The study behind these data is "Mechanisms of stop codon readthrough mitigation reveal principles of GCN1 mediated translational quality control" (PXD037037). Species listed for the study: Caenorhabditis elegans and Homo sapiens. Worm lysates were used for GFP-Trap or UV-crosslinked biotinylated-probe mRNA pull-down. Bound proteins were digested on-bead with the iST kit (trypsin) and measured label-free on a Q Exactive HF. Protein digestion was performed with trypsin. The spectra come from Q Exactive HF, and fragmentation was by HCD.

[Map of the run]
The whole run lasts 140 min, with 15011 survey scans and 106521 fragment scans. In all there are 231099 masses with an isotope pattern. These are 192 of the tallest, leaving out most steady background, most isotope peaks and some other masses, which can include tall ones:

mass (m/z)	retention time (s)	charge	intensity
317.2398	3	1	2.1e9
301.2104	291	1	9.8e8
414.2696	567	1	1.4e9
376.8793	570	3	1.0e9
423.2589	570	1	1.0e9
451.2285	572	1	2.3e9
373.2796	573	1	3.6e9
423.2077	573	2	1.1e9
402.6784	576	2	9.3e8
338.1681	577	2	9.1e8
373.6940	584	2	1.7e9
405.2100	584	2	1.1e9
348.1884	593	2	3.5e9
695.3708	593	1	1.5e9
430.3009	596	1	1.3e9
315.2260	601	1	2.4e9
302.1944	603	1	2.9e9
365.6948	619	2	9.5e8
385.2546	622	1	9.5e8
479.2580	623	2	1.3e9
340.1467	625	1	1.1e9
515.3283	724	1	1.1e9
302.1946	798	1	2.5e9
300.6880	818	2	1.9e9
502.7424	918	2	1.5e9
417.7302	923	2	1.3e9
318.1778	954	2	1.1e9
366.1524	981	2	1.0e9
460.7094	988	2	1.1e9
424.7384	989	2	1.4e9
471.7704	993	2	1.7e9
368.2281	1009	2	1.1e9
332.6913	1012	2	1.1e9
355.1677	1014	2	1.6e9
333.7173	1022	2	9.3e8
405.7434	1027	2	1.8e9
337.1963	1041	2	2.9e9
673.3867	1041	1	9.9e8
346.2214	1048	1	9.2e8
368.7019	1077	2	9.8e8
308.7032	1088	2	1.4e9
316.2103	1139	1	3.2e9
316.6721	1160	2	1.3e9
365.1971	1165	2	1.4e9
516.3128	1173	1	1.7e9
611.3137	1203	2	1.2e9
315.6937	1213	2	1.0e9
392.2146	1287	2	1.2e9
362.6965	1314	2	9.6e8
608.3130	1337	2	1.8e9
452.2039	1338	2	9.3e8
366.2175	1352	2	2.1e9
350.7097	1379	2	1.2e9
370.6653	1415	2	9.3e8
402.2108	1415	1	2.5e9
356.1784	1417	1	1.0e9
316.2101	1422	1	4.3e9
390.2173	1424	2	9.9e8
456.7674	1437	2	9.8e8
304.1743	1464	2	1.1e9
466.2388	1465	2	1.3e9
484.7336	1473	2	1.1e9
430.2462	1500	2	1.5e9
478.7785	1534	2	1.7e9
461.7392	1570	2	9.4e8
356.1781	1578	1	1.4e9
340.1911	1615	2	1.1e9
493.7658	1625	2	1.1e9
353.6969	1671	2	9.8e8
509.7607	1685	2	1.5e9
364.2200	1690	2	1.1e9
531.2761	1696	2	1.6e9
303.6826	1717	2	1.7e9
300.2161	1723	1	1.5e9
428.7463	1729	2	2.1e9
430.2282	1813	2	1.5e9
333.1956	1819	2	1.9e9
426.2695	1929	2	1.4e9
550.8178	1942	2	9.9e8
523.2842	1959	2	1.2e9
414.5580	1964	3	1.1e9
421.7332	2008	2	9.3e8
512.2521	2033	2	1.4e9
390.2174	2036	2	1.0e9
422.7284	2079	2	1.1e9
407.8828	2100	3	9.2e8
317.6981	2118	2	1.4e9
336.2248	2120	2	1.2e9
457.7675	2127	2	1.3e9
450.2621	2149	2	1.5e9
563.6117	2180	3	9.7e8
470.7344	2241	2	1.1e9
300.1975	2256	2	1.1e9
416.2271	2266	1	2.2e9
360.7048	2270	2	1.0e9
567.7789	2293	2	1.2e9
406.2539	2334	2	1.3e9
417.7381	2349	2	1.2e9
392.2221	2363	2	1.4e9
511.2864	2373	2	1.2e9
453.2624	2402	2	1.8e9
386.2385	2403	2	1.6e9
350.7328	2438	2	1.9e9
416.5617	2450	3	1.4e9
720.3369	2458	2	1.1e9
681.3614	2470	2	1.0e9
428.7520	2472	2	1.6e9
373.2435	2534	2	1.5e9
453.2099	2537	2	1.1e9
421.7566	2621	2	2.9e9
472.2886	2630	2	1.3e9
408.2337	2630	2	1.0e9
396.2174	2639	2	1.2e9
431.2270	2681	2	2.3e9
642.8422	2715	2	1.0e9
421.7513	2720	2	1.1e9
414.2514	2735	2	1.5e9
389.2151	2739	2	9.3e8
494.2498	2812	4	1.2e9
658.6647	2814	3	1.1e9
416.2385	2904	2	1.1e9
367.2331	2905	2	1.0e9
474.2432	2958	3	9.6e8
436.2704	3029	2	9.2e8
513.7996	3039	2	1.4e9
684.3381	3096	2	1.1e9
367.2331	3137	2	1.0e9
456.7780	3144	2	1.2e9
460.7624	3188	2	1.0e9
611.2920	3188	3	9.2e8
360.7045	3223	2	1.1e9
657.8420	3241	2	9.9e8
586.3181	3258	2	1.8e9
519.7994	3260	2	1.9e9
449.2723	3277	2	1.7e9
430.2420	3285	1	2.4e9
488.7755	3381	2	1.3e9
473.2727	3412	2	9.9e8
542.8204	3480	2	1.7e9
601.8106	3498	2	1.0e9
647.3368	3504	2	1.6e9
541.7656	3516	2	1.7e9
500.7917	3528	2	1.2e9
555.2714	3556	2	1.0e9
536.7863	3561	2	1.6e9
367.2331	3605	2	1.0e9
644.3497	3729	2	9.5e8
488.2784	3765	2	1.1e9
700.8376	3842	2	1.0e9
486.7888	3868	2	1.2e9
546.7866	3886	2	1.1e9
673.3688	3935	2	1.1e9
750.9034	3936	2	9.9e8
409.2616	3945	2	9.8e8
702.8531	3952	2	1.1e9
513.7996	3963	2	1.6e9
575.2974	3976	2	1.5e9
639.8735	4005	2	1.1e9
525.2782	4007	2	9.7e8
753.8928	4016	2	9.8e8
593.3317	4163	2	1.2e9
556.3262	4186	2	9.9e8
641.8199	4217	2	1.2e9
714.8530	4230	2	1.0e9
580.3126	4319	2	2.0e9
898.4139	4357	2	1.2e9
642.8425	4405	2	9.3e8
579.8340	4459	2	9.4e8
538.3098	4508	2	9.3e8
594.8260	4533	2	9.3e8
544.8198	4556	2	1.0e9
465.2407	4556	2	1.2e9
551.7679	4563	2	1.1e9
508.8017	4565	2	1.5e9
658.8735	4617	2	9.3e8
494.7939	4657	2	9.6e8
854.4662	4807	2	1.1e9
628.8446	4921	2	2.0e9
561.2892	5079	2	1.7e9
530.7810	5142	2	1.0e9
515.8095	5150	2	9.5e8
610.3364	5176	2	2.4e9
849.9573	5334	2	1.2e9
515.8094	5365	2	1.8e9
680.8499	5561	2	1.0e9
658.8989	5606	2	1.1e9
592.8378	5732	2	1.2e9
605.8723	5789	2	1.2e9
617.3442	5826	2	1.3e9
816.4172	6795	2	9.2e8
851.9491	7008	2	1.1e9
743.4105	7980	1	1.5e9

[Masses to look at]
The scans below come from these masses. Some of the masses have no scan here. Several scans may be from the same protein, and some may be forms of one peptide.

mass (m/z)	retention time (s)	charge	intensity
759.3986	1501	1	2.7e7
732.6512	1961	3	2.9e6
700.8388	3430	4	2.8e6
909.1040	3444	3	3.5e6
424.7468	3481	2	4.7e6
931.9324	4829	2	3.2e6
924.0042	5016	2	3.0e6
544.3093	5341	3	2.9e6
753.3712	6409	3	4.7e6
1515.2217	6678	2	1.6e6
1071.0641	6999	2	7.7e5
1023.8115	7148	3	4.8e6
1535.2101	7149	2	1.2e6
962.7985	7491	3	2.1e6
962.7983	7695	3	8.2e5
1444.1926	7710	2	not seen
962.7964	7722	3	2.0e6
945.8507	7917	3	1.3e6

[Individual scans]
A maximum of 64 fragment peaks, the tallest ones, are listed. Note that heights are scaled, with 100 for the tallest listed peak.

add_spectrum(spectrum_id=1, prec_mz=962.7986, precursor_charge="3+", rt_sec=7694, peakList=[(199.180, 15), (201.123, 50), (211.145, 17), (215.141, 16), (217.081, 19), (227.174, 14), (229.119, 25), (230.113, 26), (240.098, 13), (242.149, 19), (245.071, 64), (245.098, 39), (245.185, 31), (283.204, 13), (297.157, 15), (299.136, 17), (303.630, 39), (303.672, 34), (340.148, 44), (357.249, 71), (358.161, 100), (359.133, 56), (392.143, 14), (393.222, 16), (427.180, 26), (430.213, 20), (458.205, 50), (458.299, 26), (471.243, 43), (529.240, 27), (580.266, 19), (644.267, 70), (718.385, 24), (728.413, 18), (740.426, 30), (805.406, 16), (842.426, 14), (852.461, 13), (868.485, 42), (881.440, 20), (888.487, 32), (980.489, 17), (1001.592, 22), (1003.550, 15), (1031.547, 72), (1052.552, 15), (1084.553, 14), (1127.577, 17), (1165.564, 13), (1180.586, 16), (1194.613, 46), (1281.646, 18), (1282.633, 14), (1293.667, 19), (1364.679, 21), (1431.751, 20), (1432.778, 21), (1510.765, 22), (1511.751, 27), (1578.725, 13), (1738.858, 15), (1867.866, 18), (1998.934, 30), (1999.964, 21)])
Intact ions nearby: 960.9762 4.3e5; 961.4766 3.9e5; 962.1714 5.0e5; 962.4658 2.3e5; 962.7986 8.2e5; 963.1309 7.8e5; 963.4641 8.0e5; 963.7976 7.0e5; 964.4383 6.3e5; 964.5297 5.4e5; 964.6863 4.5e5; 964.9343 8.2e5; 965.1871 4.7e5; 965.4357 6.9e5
Top hit: ILRDIEQYYSTQIDEMPM(ox)NVADLI (60%); alternatively ILRDIEQYYSTQIDEM(ox)PMNVADLI (30%)
Too few site-determining ions to place the modification firmly.
Assignments (top candidate): {"245.185": "y2", "227.174": "b2", "740.426": "b6", "868.485": "b7", "1031.547": "b8", "1194.613": "b9", "1281.646": "b10", "1510.765": "b12", "1738.858": "b14", "1998.934": "b16", "1364.679": "b11-H2O", "199.180": "a2", "1003.550": "a8", "340.148": "internal DIE-H2O", "358.161": "internal DIE", "458.205": "internal PM(ox)NV", "529.240": "internal PM(ox)NVA", "644.267": "internal PM(ox)NVAD"}

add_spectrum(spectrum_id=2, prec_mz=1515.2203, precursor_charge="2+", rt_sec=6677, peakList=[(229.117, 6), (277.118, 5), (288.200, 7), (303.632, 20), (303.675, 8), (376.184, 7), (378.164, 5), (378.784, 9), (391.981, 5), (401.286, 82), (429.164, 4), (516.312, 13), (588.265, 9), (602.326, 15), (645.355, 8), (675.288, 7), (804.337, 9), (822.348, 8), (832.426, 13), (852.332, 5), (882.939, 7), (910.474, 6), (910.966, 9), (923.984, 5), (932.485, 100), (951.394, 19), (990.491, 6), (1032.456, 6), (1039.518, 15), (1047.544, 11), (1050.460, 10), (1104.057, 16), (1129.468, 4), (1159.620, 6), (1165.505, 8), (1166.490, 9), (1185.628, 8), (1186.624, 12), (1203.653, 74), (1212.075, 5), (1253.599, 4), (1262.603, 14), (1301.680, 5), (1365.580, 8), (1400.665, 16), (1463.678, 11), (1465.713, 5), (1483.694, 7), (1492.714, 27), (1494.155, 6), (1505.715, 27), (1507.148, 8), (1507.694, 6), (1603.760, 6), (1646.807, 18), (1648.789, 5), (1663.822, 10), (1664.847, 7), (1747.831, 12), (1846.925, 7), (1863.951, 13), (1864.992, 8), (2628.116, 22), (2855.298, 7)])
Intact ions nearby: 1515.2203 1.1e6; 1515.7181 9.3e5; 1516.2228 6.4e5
Top hit: VEFETSEEVDVTPTFDTMGLREDLLR isolated at M+1 (99%)
Assignments: {"288.200": "y2", "401.286": "y3", "516.312": "y4", "645.355": "y5", "1203.653": "y10", "1663.822": "y14", "832.426": "y14²⁺", "882.939": "y15²⁺", "1863.951": "y16", "932.485": "y16²⁺", "1039.518": "y18²⁺", "1104.057": "y19²⁺", "1212.075": "y21²⁺", "1262.603": "y22²⁺", "1400.665": "y24²⁺", "229.117": "b2", "376.184": "b3", "822.348": "b7", "951.394": "b8", "1050.460": "b9", "1165.505": "b10", "1365.580": "b12", "2628.116": "b23", "1185.628": "y10-H2O", "1186.624": "y10-NH3", "1646.807": "y14-NH3", "1846.925": "y16-NH3", "923.984": "y16-NH3²⁺", "1253.599": "y22-H2O²⁺", "588.265": "b5-H2O", "675.288": "b6-H2O", "804.337": "b7-H2O", "1032.456": "b9-H2O", "1505.715": "p-H2O²⁺", "277.118": "internal EF", "378.164": "internal FET"}

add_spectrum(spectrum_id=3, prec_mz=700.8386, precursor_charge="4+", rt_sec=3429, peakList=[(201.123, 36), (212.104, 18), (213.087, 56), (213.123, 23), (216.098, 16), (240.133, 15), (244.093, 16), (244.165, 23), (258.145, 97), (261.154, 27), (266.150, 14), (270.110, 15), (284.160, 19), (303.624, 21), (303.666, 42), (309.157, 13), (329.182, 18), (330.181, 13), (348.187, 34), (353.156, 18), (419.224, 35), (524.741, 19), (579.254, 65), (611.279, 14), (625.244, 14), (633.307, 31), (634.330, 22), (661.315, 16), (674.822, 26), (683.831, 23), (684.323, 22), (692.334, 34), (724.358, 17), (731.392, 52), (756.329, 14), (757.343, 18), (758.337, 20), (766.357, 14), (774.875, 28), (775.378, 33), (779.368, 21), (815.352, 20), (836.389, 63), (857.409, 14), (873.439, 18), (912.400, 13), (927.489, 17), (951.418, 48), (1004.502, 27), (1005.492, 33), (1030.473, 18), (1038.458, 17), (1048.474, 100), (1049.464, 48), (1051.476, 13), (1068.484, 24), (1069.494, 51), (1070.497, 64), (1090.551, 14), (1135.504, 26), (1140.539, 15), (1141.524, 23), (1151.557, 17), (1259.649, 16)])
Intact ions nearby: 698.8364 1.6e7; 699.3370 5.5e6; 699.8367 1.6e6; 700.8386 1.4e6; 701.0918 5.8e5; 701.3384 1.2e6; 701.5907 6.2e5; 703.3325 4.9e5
Top hit: TNHIGH(cam)TGYLNTVTVSPDGSLC(cam)ASGGK (65%)
Assignments: {"261.154": "y3", "348.187": "y4", "419.224": "y5", "579.254": "y6", "692.334": "y7", "779.368": "y8", "836.389": "y9", "951.418": "y10", "1048.474": "y11", "524.741": "y11²⁺", "1135.504": "y12", "216.098": "b2", "353.156": "b3", "1038.458": "b9", "1151.557": "b10", "633.307": "b11²⁺", "683.831": "b12²⁺", "330.181": "y4-H2O", "1030.473": "y11-H2O", "857.409": "b8-H2O", "674.822": "b12-H2O²⁺", "724.358": "b13-H2O²⁺", "774.875": "b14-H2O²⁺", "775.378": "b14-NH3²⁺", "201.123": "internal TV", "213.087": "internal PD", "240.133": "internal GSL-H2O", "258.145": "internal GSL", "266.150": "internal VSP-H2O", "270.110": "internal PDG", "284.160": "internal VSP", "329.182": "internal LNT"}

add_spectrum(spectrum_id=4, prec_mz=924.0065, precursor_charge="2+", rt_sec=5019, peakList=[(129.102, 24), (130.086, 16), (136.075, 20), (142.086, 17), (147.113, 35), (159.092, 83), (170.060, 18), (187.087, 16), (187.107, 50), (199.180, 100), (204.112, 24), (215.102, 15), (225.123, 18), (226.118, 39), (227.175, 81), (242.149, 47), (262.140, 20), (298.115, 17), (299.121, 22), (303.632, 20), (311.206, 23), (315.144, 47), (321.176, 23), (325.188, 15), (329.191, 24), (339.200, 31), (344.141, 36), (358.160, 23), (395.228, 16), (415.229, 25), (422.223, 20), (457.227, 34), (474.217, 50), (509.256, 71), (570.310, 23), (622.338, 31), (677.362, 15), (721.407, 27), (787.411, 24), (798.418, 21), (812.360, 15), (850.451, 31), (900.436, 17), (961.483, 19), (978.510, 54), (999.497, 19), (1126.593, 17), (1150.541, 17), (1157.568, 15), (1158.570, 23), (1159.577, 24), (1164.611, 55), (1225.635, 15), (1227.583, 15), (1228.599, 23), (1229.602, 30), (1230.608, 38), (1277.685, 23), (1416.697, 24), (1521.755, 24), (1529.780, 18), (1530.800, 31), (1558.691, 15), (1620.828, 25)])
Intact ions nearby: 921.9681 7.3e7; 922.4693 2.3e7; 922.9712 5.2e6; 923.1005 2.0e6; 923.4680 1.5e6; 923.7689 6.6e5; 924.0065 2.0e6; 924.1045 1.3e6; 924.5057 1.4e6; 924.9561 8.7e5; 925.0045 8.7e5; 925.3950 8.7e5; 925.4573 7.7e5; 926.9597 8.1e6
Top hit: IIVDELK(cm)QEVISTSSK (75%)
Assignments: {"147.113": "y1", "321.176": "y3", "422.223": "y4", "509.256": "y5", "622.338": "y6", "721.407": "y7", "850.451": "y8", "978.510": "y9", "1164.611": "y10", "1277.685": "y11", "1521.755": "y13", "1620.828": "y14", "227.175": "b2", "570.310": "b5", "1126.593": "b9", "129.102": "y1-H2O", "130.086": "y1-NH3", "961.483": "y9-NH3", "199.180": "a2", "344.141": "internal VDE", "358.160": "internal DEL", "457.227": "internal IVDE"}

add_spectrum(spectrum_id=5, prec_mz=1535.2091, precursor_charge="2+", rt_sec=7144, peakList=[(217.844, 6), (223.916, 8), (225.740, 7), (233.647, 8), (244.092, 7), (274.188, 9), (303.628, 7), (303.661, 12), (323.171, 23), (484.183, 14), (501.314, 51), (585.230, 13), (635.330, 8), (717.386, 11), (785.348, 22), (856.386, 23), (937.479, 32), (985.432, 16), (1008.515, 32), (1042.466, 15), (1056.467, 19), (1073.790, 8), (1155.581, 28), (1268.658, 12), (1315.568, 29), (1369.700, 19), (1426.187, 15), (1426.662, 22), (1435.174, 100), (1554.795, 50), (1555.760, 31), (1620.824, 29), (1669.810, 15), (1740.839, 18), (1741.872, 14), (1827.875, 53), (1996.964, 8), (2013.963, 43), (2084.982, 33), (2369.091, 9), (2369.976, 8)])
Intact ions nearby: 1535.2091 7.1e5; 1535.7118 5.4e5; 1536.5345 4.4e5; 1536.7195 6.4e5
Top hit: AEPPQ(deam)C(cam)TSLAWSADGQTLFAGYTDNLVR (90%)
Assignments: {"274.188": "y2", "501.314": "y4", "717.386": "y6", "937.479": "y8", "1008.515": "y9", "1155.581": "y10", "1268.658": "y11", "1369.700": "y12", "1554.795": "y14", "1669.810": "y15", "1740.839": "y16", "1827.875": "y17", "2013.963": "y18", "2084.982": "y19", "1435.174": "y26²⁺", "985.432": "b9", "1056.467": "b10", "1996.964": "y18-NH3", "1426.187": "y26-H2O²⁺", "1426.662": "y26-NH3²⁺", "244.092": "internal ADG", "484.183": "internal PPQ(deam)C(cam)", "585.230": "internal PPQ(deam)C(cam)T"}

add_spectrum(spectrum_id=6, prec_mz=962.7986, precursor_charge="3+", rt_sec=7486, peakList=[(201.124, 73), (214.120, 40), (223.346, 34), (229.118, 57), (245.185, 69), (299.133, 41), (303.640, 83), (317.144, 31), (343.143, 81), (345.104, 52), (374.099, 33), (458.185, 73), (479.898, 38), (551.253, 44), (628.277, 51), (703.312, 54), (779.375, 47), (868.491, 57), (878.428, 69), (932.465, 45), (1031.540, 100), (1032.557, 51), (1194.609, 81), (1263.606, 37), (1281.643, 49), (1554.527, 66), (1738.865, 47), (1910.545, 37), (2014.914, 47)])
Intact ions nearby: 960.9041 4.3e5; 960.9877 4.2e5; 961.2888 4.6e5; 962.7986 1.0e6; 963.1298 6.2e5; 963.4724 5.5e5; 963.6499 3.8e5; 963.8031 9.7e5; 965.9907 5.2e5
Top hit: ILRDIEQYYSTQIDEM(ox)PMNVADLI (50%); alternatively ILRDIEQYYSTQIDEMPM(ox)NVADLI (40%)
Too few site-determining ions to place the modification firmly.
Assignments (top candidate): {"245.185": "y2", "868.491": "b7", "1031.540": "b8", "1194.609": "b9", "1281.643": "b10", "1738.865": "b14", "2014.914": "b16", "299.133": "internal STQ-H2O", "317.144": "internal STQ", "343.143": "internal PMN", "628.277": "internal PMNVAD"}

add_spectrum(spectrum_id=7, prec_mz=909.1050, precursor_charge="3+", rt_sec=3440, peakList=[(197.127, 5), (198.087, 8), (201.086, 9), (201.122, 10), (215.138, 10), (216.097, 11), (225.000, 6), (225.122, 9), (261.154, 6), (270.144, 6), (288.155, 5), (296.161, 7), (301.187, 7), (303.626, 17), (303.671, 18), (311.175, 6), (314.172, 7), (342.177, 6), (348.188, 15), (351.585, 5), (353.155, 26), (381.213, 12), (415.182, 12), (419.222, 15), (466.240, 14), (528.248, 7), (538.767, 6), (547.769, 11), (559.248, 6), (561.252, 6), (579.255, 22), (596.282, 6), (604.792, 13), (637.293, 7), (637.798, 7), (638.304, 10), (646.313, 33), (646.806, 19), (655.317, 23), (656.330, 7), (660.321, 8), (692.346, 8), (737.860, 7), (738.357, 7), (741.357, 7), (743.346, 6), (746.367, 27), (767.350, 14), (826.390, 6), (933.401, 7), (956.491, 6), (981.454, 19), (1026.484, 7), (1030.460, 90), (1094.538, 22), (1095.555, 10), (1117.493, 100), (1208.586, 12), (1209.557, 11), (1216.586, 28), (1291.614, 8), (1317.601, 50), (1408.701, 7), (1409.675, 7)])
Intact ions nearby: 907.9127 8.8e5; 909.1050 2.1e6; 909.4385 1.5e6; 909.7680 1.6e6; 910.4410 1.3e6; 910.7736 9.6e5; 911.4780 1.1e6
Top hit: TNHIGHTGYLNTVTVSPD(-h2o)GSLC(cam)ASGGK (75%); alternatively TNHIGHTGYLNTVTVSPDGS(-h2o)LC(cam)ASGGK (10%)
Too few site-determining ions to place the modification firmly.
Assignments (top candidate): {"261.154": "y3", "348.188": "y4", "419.222": "y5", "579.255": "y6", "692.346": "y7", "933.401": "y10", "1030.460": "y11", "1117.493": "y12", "559.248": "y12²⁺", "1317.601": "y14", "216.097": "b2", "353.155": "b3", "466.240": "b4", "660.321": "b6", "981.454": "b9", "1094.538": "b10", "547.769": "b10²⁺", "1208.586": "b11", "604.792": "b11²⁺", "655.317": "b12²⁺", "1408.701": "b13", "561.252": "y6-H2O", "198.087": "b2-H2O", "743.346": "b7-H2O", "538.767": "b10-H2O²⁺", "596.282": "b11-NH3²⁺", "1291.614": "b12-H2O", "646.313": "b12-H2O²⁺", "646.806": "b12-NH3²⁺", "746.367": "b14-H2O²⁺", "201.122": "internal TV", "270.144": "internal TVS-H2O", "288.155": "internal TVS"}

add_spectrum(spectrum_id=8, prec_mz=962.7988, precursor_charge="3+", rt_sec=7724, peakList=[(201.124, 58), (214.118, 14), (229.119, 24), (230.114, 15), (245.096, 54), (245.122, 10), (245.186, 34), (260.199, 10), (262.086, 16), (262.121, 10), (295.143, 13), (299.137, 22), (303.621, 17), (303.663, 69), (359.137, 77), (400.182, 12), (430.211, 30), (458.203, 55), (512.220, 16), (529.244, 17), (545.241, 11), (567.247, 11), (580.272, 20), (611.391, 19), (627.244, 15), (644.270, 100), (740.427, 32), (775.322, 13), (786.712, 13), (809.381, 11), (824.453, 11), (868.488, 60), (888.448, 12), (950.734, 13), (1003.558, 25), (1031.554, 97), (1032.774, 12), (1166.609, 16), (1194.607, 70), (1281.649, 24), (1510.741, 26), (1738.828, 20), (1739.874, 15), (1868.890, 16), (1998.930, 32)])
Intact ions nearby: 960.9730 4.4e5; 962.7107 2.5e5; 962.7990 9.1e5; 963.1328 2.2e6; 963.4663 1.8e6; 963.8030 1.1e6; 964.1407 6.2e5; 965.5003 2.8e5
Top hit: ILRDIEQYYSTQIDEMPM(ox)NVADLI (90%)
Assignments: {"245.186": "y2", "888.448": "y8", "611.391": "b5", "740.427": "b6", "868.488": "b7", "1031.554": "b8", "1194.607": "b9", "1281.649": "b10", "1510.741": "b12", "1998.930": "b16", "824.453": "y8-CH4SO", "1003.558": "a8", "359.137": "internal PM(ox)N", "400.182": "internal NVAD", "458.203": "internal PM(ox)NV", "529.244": "internal PM(ox)NVA", "644.270": "internal PM(ox)NVAD"}

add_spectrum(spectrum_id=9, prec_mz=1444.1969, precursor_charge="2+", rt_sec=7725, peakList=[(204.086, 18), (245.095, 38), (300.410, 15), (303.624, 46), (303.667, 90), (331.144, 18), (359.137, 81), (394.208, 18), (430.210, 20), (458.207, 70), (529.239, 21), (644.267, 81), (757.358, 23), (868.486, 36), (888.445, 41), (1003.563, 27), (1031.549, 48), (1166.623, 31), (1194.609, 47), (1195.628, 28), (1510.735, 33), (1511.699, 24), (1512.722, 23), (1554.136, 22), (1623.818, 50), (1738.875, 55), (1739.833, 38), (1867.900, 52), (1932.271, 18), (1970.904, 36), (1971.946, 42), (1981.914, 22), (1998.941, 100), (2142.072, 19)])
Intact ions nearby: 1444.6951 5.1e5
Top hit: ILRDIEQYYSTQIDEMPM(ox)NVADLI isolated at M+1 (90%)
Assignments: {"888.445": "y8", "868.486": "b7", "1031.549": "b8", "1194.609": "b9", "1510.735": "b12", "1623.818": "b13", "1867.900": "b15", "1998.941": "b16", "1981.914": "b16-NH3", "1166.623": "a9", "359.137": "internal PM(ox)N", "458.207": "internal PM(ox)NV", "529.239": "internal PM(ox)NVA", "644.267": "internal PM(ox)NVAD"}

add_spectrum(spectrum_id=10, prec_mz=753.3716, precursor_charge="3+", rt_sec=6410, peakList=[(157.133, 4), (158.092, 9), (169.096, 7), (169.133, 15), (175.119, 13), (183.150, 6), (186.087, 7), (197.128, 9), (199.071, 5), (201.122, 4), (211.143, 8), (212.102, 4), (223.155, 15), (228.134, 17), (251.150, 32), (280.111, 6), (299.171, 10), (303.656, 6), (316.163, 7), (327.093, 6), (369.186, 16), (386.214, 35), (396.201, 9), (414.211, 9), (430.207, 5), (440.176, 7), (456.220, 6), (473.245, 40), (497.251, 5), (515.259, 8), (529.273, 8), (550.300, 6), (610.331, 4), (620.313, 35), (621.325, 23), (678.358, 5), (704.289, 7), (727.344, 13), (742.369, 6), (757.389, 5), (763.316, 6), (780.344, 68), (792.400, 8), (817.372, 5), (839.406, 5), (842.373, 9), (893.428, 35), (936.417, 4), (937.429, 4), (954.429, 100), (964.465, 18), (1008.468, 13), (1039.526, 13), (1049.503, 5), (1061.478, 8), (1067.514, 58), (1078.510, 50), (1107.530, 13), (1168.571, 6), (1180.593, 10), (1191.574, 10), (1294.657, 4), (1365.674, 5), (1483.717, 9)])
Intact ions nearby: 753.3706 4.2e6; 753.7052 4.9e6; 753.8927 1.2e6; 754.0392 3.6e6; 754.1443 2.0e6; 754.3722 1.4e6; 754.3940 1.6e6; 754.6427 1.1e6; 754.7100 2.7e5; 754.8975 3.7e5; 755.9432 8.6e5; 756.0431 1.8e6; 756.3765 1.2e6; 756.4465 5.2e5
Top hit: HLYTLD(-h2o)GGDIINALC(cam)FSPNR (60%); alternatively HLYTLDGGD(-h2o)IINALC(cam)FSPNR (25%)
Too few site-determining ions to place the modification firmly.
Assignments (top candidate): {"175.119": "y1", "386.214": "y3", "473.245": "y4", "620.313": "y5", "780.344": "y6", "893.428": "y7", "964.465": "y8", "1078.510": "y9", "251.150": "b2", "414.211": "b3", "515.259": "b4", "839.406": "b8", "954.429": "b9", "1067.514": "b10", "1180.593": "b11", "1365.674": "b13", "158.092": "y1-NH3", "369.186": "y3-NH3", "456.220": "y4-NH3", "763.316": "y6-NH3", "1061.478": "y9-NH3", "396.201": "b3-H2O", "497.251": "b4-H2O", "610.331": "b5-H2O", "936.417": "b9-H2O", "1049.503": "b10-H2O", "223.155": "a2", "186.087": "internal NA", "212.102": "internal PN", "228.134": "internal IN", "299.171": "internal INA", "327.093": "internal D(-h2o)GGD"}

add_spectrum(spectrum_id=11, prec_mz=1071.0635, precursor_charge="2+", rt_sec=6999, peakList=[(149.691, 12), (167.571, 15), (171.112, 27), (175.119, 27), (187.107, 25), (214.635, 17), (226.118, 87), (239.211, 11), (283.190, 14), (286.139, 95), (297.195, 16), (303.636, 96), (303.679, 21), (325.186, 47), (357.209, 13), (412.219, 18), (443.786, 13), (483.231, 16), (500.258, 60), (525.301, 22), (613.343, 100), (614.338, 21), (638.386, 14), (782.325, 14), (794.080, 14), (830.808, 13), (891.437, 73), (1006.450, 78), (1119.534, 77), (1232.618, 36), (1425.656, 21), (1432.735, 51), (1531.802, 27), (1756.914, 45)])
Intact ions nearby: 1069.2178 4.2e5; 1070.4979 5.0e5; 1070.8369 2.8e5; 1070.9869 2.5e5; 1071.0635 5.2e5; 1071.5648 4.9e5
Top hit: GLDVPQVSLIIN(deam)YDLPNNR (99%)
Assignments: {"175.119": "y1", "500.258": "y4", "613.343": "y5", "891.437": "y7", "1006.450": "y8", "1119.534": "y9", "1232.618": "y10", "1432.735": "y12", "1531.802": "y13", "1756.914": "y15", "171.112": "b2", "286.139": "b3", "483.231": "y4-NH3", "187.107": "internal VS", "226.118": "internal PQ", "325.186": "internal VPQ", "412.219": "internal PQVS", "525.301": "internal PQVSL", "638.386": "internal PQVSLI"}

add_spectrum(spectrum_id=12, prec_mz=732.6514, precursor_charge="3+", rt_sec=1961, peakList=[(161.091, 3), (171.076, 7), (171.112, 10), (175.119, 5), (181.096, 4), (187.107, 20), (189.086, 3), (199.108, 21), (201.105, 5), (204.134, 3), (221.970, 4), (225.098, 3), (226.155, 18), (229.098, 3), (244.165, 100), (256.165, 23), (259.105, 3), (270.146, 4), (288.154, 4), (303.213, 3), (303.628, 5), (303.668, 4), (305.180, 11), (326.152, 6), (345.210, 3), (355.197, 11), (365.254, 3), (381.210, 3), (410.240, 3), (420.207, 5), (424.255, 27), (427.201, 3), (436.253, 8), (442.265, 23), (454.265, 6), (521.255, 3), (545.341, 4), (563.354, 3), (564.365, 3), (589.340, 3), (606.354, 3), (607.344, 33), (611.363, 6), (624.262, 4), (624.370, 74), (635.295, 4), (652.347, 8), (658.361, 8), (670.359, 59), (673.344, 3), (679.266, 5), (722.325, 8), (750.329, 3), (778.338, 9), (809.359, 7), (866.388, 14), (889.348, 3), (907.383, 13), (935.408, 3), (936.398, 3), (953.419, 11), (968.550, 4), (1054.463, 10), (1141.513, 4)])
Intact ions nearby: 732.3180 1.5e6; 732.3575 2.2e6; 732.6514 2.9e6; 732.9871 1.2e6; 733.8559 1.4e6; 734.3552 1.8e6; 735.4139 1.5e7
Top hit: unassigned

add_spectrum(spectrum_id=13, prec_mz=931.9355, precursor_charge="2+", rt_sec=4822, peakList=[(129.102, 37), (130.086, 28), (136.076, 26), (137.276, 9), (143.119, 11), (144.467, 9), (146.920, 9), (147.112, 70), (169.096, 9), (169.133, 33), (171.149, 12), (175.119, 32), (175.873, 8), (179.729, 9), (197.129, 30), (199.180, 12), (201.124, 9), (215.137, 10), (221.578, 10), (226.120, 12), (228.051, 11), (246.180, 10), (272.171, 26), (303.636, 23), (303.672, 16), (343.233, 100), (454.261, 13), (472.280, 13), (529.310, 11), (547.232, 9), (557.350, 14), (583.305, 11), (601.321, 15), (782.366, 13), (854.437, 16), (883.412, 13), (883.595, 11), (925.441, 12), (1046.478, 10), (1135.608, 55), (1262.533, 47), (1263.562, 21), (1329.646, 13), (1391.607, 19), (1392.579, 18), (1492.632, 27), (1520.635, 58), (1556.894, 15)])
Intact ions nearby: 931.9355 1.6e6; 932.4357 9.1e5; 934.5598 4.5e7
Top hit: unassigned

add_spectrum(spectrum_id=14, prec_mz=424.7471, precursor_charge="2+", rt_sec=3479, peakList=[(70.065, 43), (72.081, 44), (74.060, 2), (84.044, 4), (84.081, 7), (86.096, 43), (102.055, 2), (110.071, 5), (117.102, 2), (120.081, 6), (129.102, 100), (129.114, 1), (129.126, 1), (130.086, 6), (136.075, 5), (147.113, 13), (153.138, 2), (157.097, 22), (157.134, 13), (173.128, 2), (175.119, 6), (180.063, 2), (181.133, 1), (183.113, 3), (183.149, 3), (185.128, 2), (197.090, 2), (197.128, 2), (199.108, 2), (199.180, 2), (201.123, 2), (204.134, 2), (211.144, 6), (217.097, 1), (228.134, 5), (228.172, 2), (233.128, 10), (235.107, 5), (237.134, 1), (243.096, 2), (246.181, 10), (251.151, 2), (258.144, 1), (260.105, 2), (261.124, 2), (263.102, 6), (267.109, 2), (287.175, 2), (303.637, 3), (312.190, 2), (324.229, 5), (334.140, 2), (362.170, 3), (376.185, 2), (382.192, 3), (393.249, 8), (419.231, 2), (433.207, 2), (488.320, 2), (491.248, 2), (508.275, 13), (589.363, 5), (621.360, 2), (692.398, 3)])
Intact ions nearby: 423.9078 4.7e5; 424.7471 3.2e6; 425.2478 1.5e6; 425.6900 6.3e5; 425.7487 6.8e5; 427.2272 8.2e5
Top hit: GVAIN(deam)FVK (99%)
Assignments: {"147.113": "y1", "246.181": "y2", "393.249": "y3", "508.275": "y4", "621.360": "y5", "692.398": "y6", "157.097": "b2", "228.134": "b3", "130.086": "y1-NH3", "228.172": "y2-H2O", "491.248": "y4-NH3", "129.102": "a2", "157.134": "internal AI-CO", "185.128": "internal AI", "235.107": "internal N(deam)F-CO", "263.102": "internal N(deam)F", "362.170": "internal N(deam)FV", "376.185": "internal IN(deam)F", "72.081": "imm V", "84.081": "imm K-NH3", "86.096": "imm L/I", "120.081": "imm F"}

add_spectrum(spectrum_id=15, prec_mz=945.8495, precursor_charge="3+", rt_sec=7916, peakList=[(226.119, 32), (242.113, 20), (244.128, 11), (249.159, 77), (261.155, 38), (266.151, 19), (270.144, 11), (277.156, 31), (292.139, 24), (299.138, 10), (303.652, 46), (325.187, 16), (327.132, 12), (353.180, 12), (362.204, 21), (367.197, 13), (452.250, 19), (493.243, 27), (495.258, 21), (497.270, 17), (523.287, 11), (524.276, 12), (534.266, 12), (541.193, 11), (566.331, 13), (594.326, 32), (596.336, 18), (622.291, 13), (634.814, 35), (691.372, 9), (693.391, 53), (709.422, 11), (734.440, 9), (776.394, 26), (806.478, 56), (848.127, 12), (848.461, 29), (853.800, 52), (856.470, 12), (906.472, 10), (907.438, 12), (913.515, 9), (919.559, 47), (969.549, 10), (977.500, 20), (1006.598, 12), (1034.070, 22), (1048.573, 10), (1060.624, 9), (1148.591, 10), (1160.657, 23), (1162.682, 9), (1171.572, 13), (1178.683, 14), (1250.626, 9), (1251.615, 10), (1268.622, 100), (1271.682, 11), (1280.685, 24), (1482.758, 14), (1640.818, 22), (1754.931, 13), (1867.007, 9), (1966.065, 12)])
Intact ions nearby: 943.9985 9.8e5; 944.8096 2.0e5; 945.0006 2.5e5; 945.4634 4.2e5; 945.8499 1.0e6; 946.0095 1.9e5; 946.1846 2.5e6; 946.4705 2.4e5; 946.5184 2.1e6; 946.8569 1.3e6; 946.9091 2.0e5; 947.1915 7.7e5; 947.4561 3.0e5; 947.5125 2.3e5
Top hit: YLPPATQVVLISATLPH(cam)EILEMTNK (90%)
Assignments: {"261.155": "y2", "362.204": "y3", "493.243": "y4", "622.291": "y5", "848.461": "y7", "977.500": "y8", "1171.572": "y9", "1268.622": "y10", "634.814": "y10²⁺", "691.372": "y11²⁺", "1482.758": "y12", "1640.818": "y14", "1867.007": "y16", "1966.065": "y17", "853.800": "y23³⁺", "277.156": "b2", "969.549": "b9", "244.128": "y2-NH3", "1250.626": "y10-H2O", "1251.615": "y10-NH3", "1271.682": "y23-NH3²⁺", "1178.683": "b11-NH3", "249.159": "a2", "266.151": "internal PPA", "270.144": "internal PAT", "367.197": "internal PPAT", "495.258": "internal PPATQ", "497.270": "internal PATQV", "534.266": "internal LPH(cam)E", "594.326": "internal PPATQV", "596.336": "internal PATQVV", "776.394": "internal PH(cam)EILE"}

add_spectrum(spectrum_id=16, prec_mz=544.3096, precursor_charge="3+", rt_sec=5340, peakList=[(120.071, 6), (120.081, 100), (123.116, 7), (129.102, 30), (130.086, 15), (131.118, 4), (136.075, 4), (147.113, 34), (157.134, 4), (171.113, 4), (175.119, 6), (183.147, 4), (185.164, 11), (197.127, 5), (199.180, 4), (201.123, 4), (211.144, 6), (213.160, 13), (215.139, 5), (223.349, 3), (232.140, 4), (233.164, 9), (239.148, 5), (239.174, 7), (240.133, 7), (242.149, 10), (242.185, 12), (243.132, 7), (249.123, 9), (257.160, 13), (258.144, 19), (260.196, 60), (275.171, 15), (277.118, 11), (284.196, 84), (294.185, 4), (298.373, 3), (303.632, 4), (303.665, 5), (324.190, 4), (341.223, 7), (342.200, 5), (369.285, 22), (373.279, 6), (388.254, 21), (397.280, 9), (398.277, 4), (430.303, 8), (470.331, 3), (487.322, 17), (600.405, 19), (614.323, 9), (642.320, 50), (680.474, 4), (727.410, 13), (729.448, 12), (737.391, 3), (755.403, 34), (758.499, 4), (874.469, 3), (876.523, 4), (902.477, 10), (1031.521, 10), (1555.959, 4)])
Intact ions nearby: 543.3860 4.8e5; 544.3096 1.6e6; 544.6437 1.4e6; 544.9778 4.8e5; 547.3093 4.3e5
Top hit: ALRDGELFEIVIQK (99%)
Assignments: {"147.113": "y1", "275.171": "y2", "388.254": "y3", "487.322": "y4", "600.405": "y5", "729.448": "y6", "876.523": "y7", "642.320": "b6", "755.403": "b7", "902.477": "b8", "1031.521": "b9", "129.102": "y1-H2O", "130.086": "y1-NH3", "257.160": "y2-H2O", "258.144": "y2-NH3", "737.391": "b7-H2O", "157.134": "a2", "614.323": "a6", "727.410": "a7", "185.164": "internal IV-CO", "213.160": "internal IV", "215.139": "internal EL-CO", "242.149": "internal IQ", "243.132": "internal EL", "249.123": "internal FE-CO", "277.118": "internal FE", "324.190": "internal EIV-H2O", "342.200": "internal EIV", "120.081": "imm F"}

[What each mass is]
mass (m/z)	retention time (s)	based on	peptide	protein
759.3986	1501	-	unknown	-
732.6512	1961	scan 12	unknown	-
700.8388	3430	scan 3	TNHIGH(cam)TGYLNTVTVSPDGSLC(cam)ASGGK (uncertain)	RACK1, if the peptide is right
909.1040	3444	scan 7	TNHIGHTGYLNTVTVSPD(-h2o)GSLC(cam)ASGGK (site uncertain)	RACK1
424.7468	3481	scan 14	GVAIN(deam)FVK	EIF4A3
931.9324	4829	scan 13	unknown	-
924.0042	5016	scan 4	IIVDELK(cm)QEVISTSSK (uncertain)	RACK1, if the peptide is right
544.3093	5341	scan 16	ALRDGELFEIVIQK	NEURL4
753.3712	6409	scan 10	HLYTLD(-h2o)GGDIINALC(cam)FSPNR (site uncertain)	RACK1
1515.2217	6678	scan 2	VEFETSEEVDVTPTFDTMGLREDLLR isolated at M+1	EIF4A3
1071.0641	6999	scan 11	GLDVPQVSLIIN(deam)YDLPNNR	EIF4A3
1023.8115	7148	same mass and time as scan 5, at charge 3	AEPPQ(deam)C(cam)TSLAWSADGQTLFAGYTDNLVR	RACK1
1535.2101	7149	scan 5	AEPPQ(deam)C(cam)TSLAWSADGQTLFAGYTDNLVR	RACK1
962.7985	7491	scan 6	ILRDIEQYYSTQIDEM(ox)PMNVADLI (site uncertain)	EIF4A3
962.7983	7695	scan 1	ILRDIEQYYSTQIDEMPM(ox)NVADLI (site uncertain)	EIF4A3
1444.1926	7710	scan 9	ILRDIEQYYSTQIDEMPM(ox)NVADLI isolated at M+1	EIF4A3
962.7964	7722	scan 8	ILRDIEQYYSTQIDEMPM(ox)NVADLI	EIF4A3
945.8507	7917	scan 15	YLPPATQVVLISATLPH(cam)EILEMTNK	EIF4A3

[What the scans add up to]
- Scans 1, 2, 6, 8, 9, 11, 14 and 15: 5 peptides of Eukaryotic initiation factor 4A-III (EIF4A3, P38919, Homo sapiens). These scans cover residues 26-51, 207-231, 340-358, 375-382 and 388-411 of its 411 residues.
- Scans 5, 7 and 10: 3 peptides of Small ribosomal subunit protein RACK1 (RACK1, P63244, Homo sapiens). These scans cover residues 186-212, 226-245 and 281-308 of its 317 residues. Scans 3 and 4 may belong here too.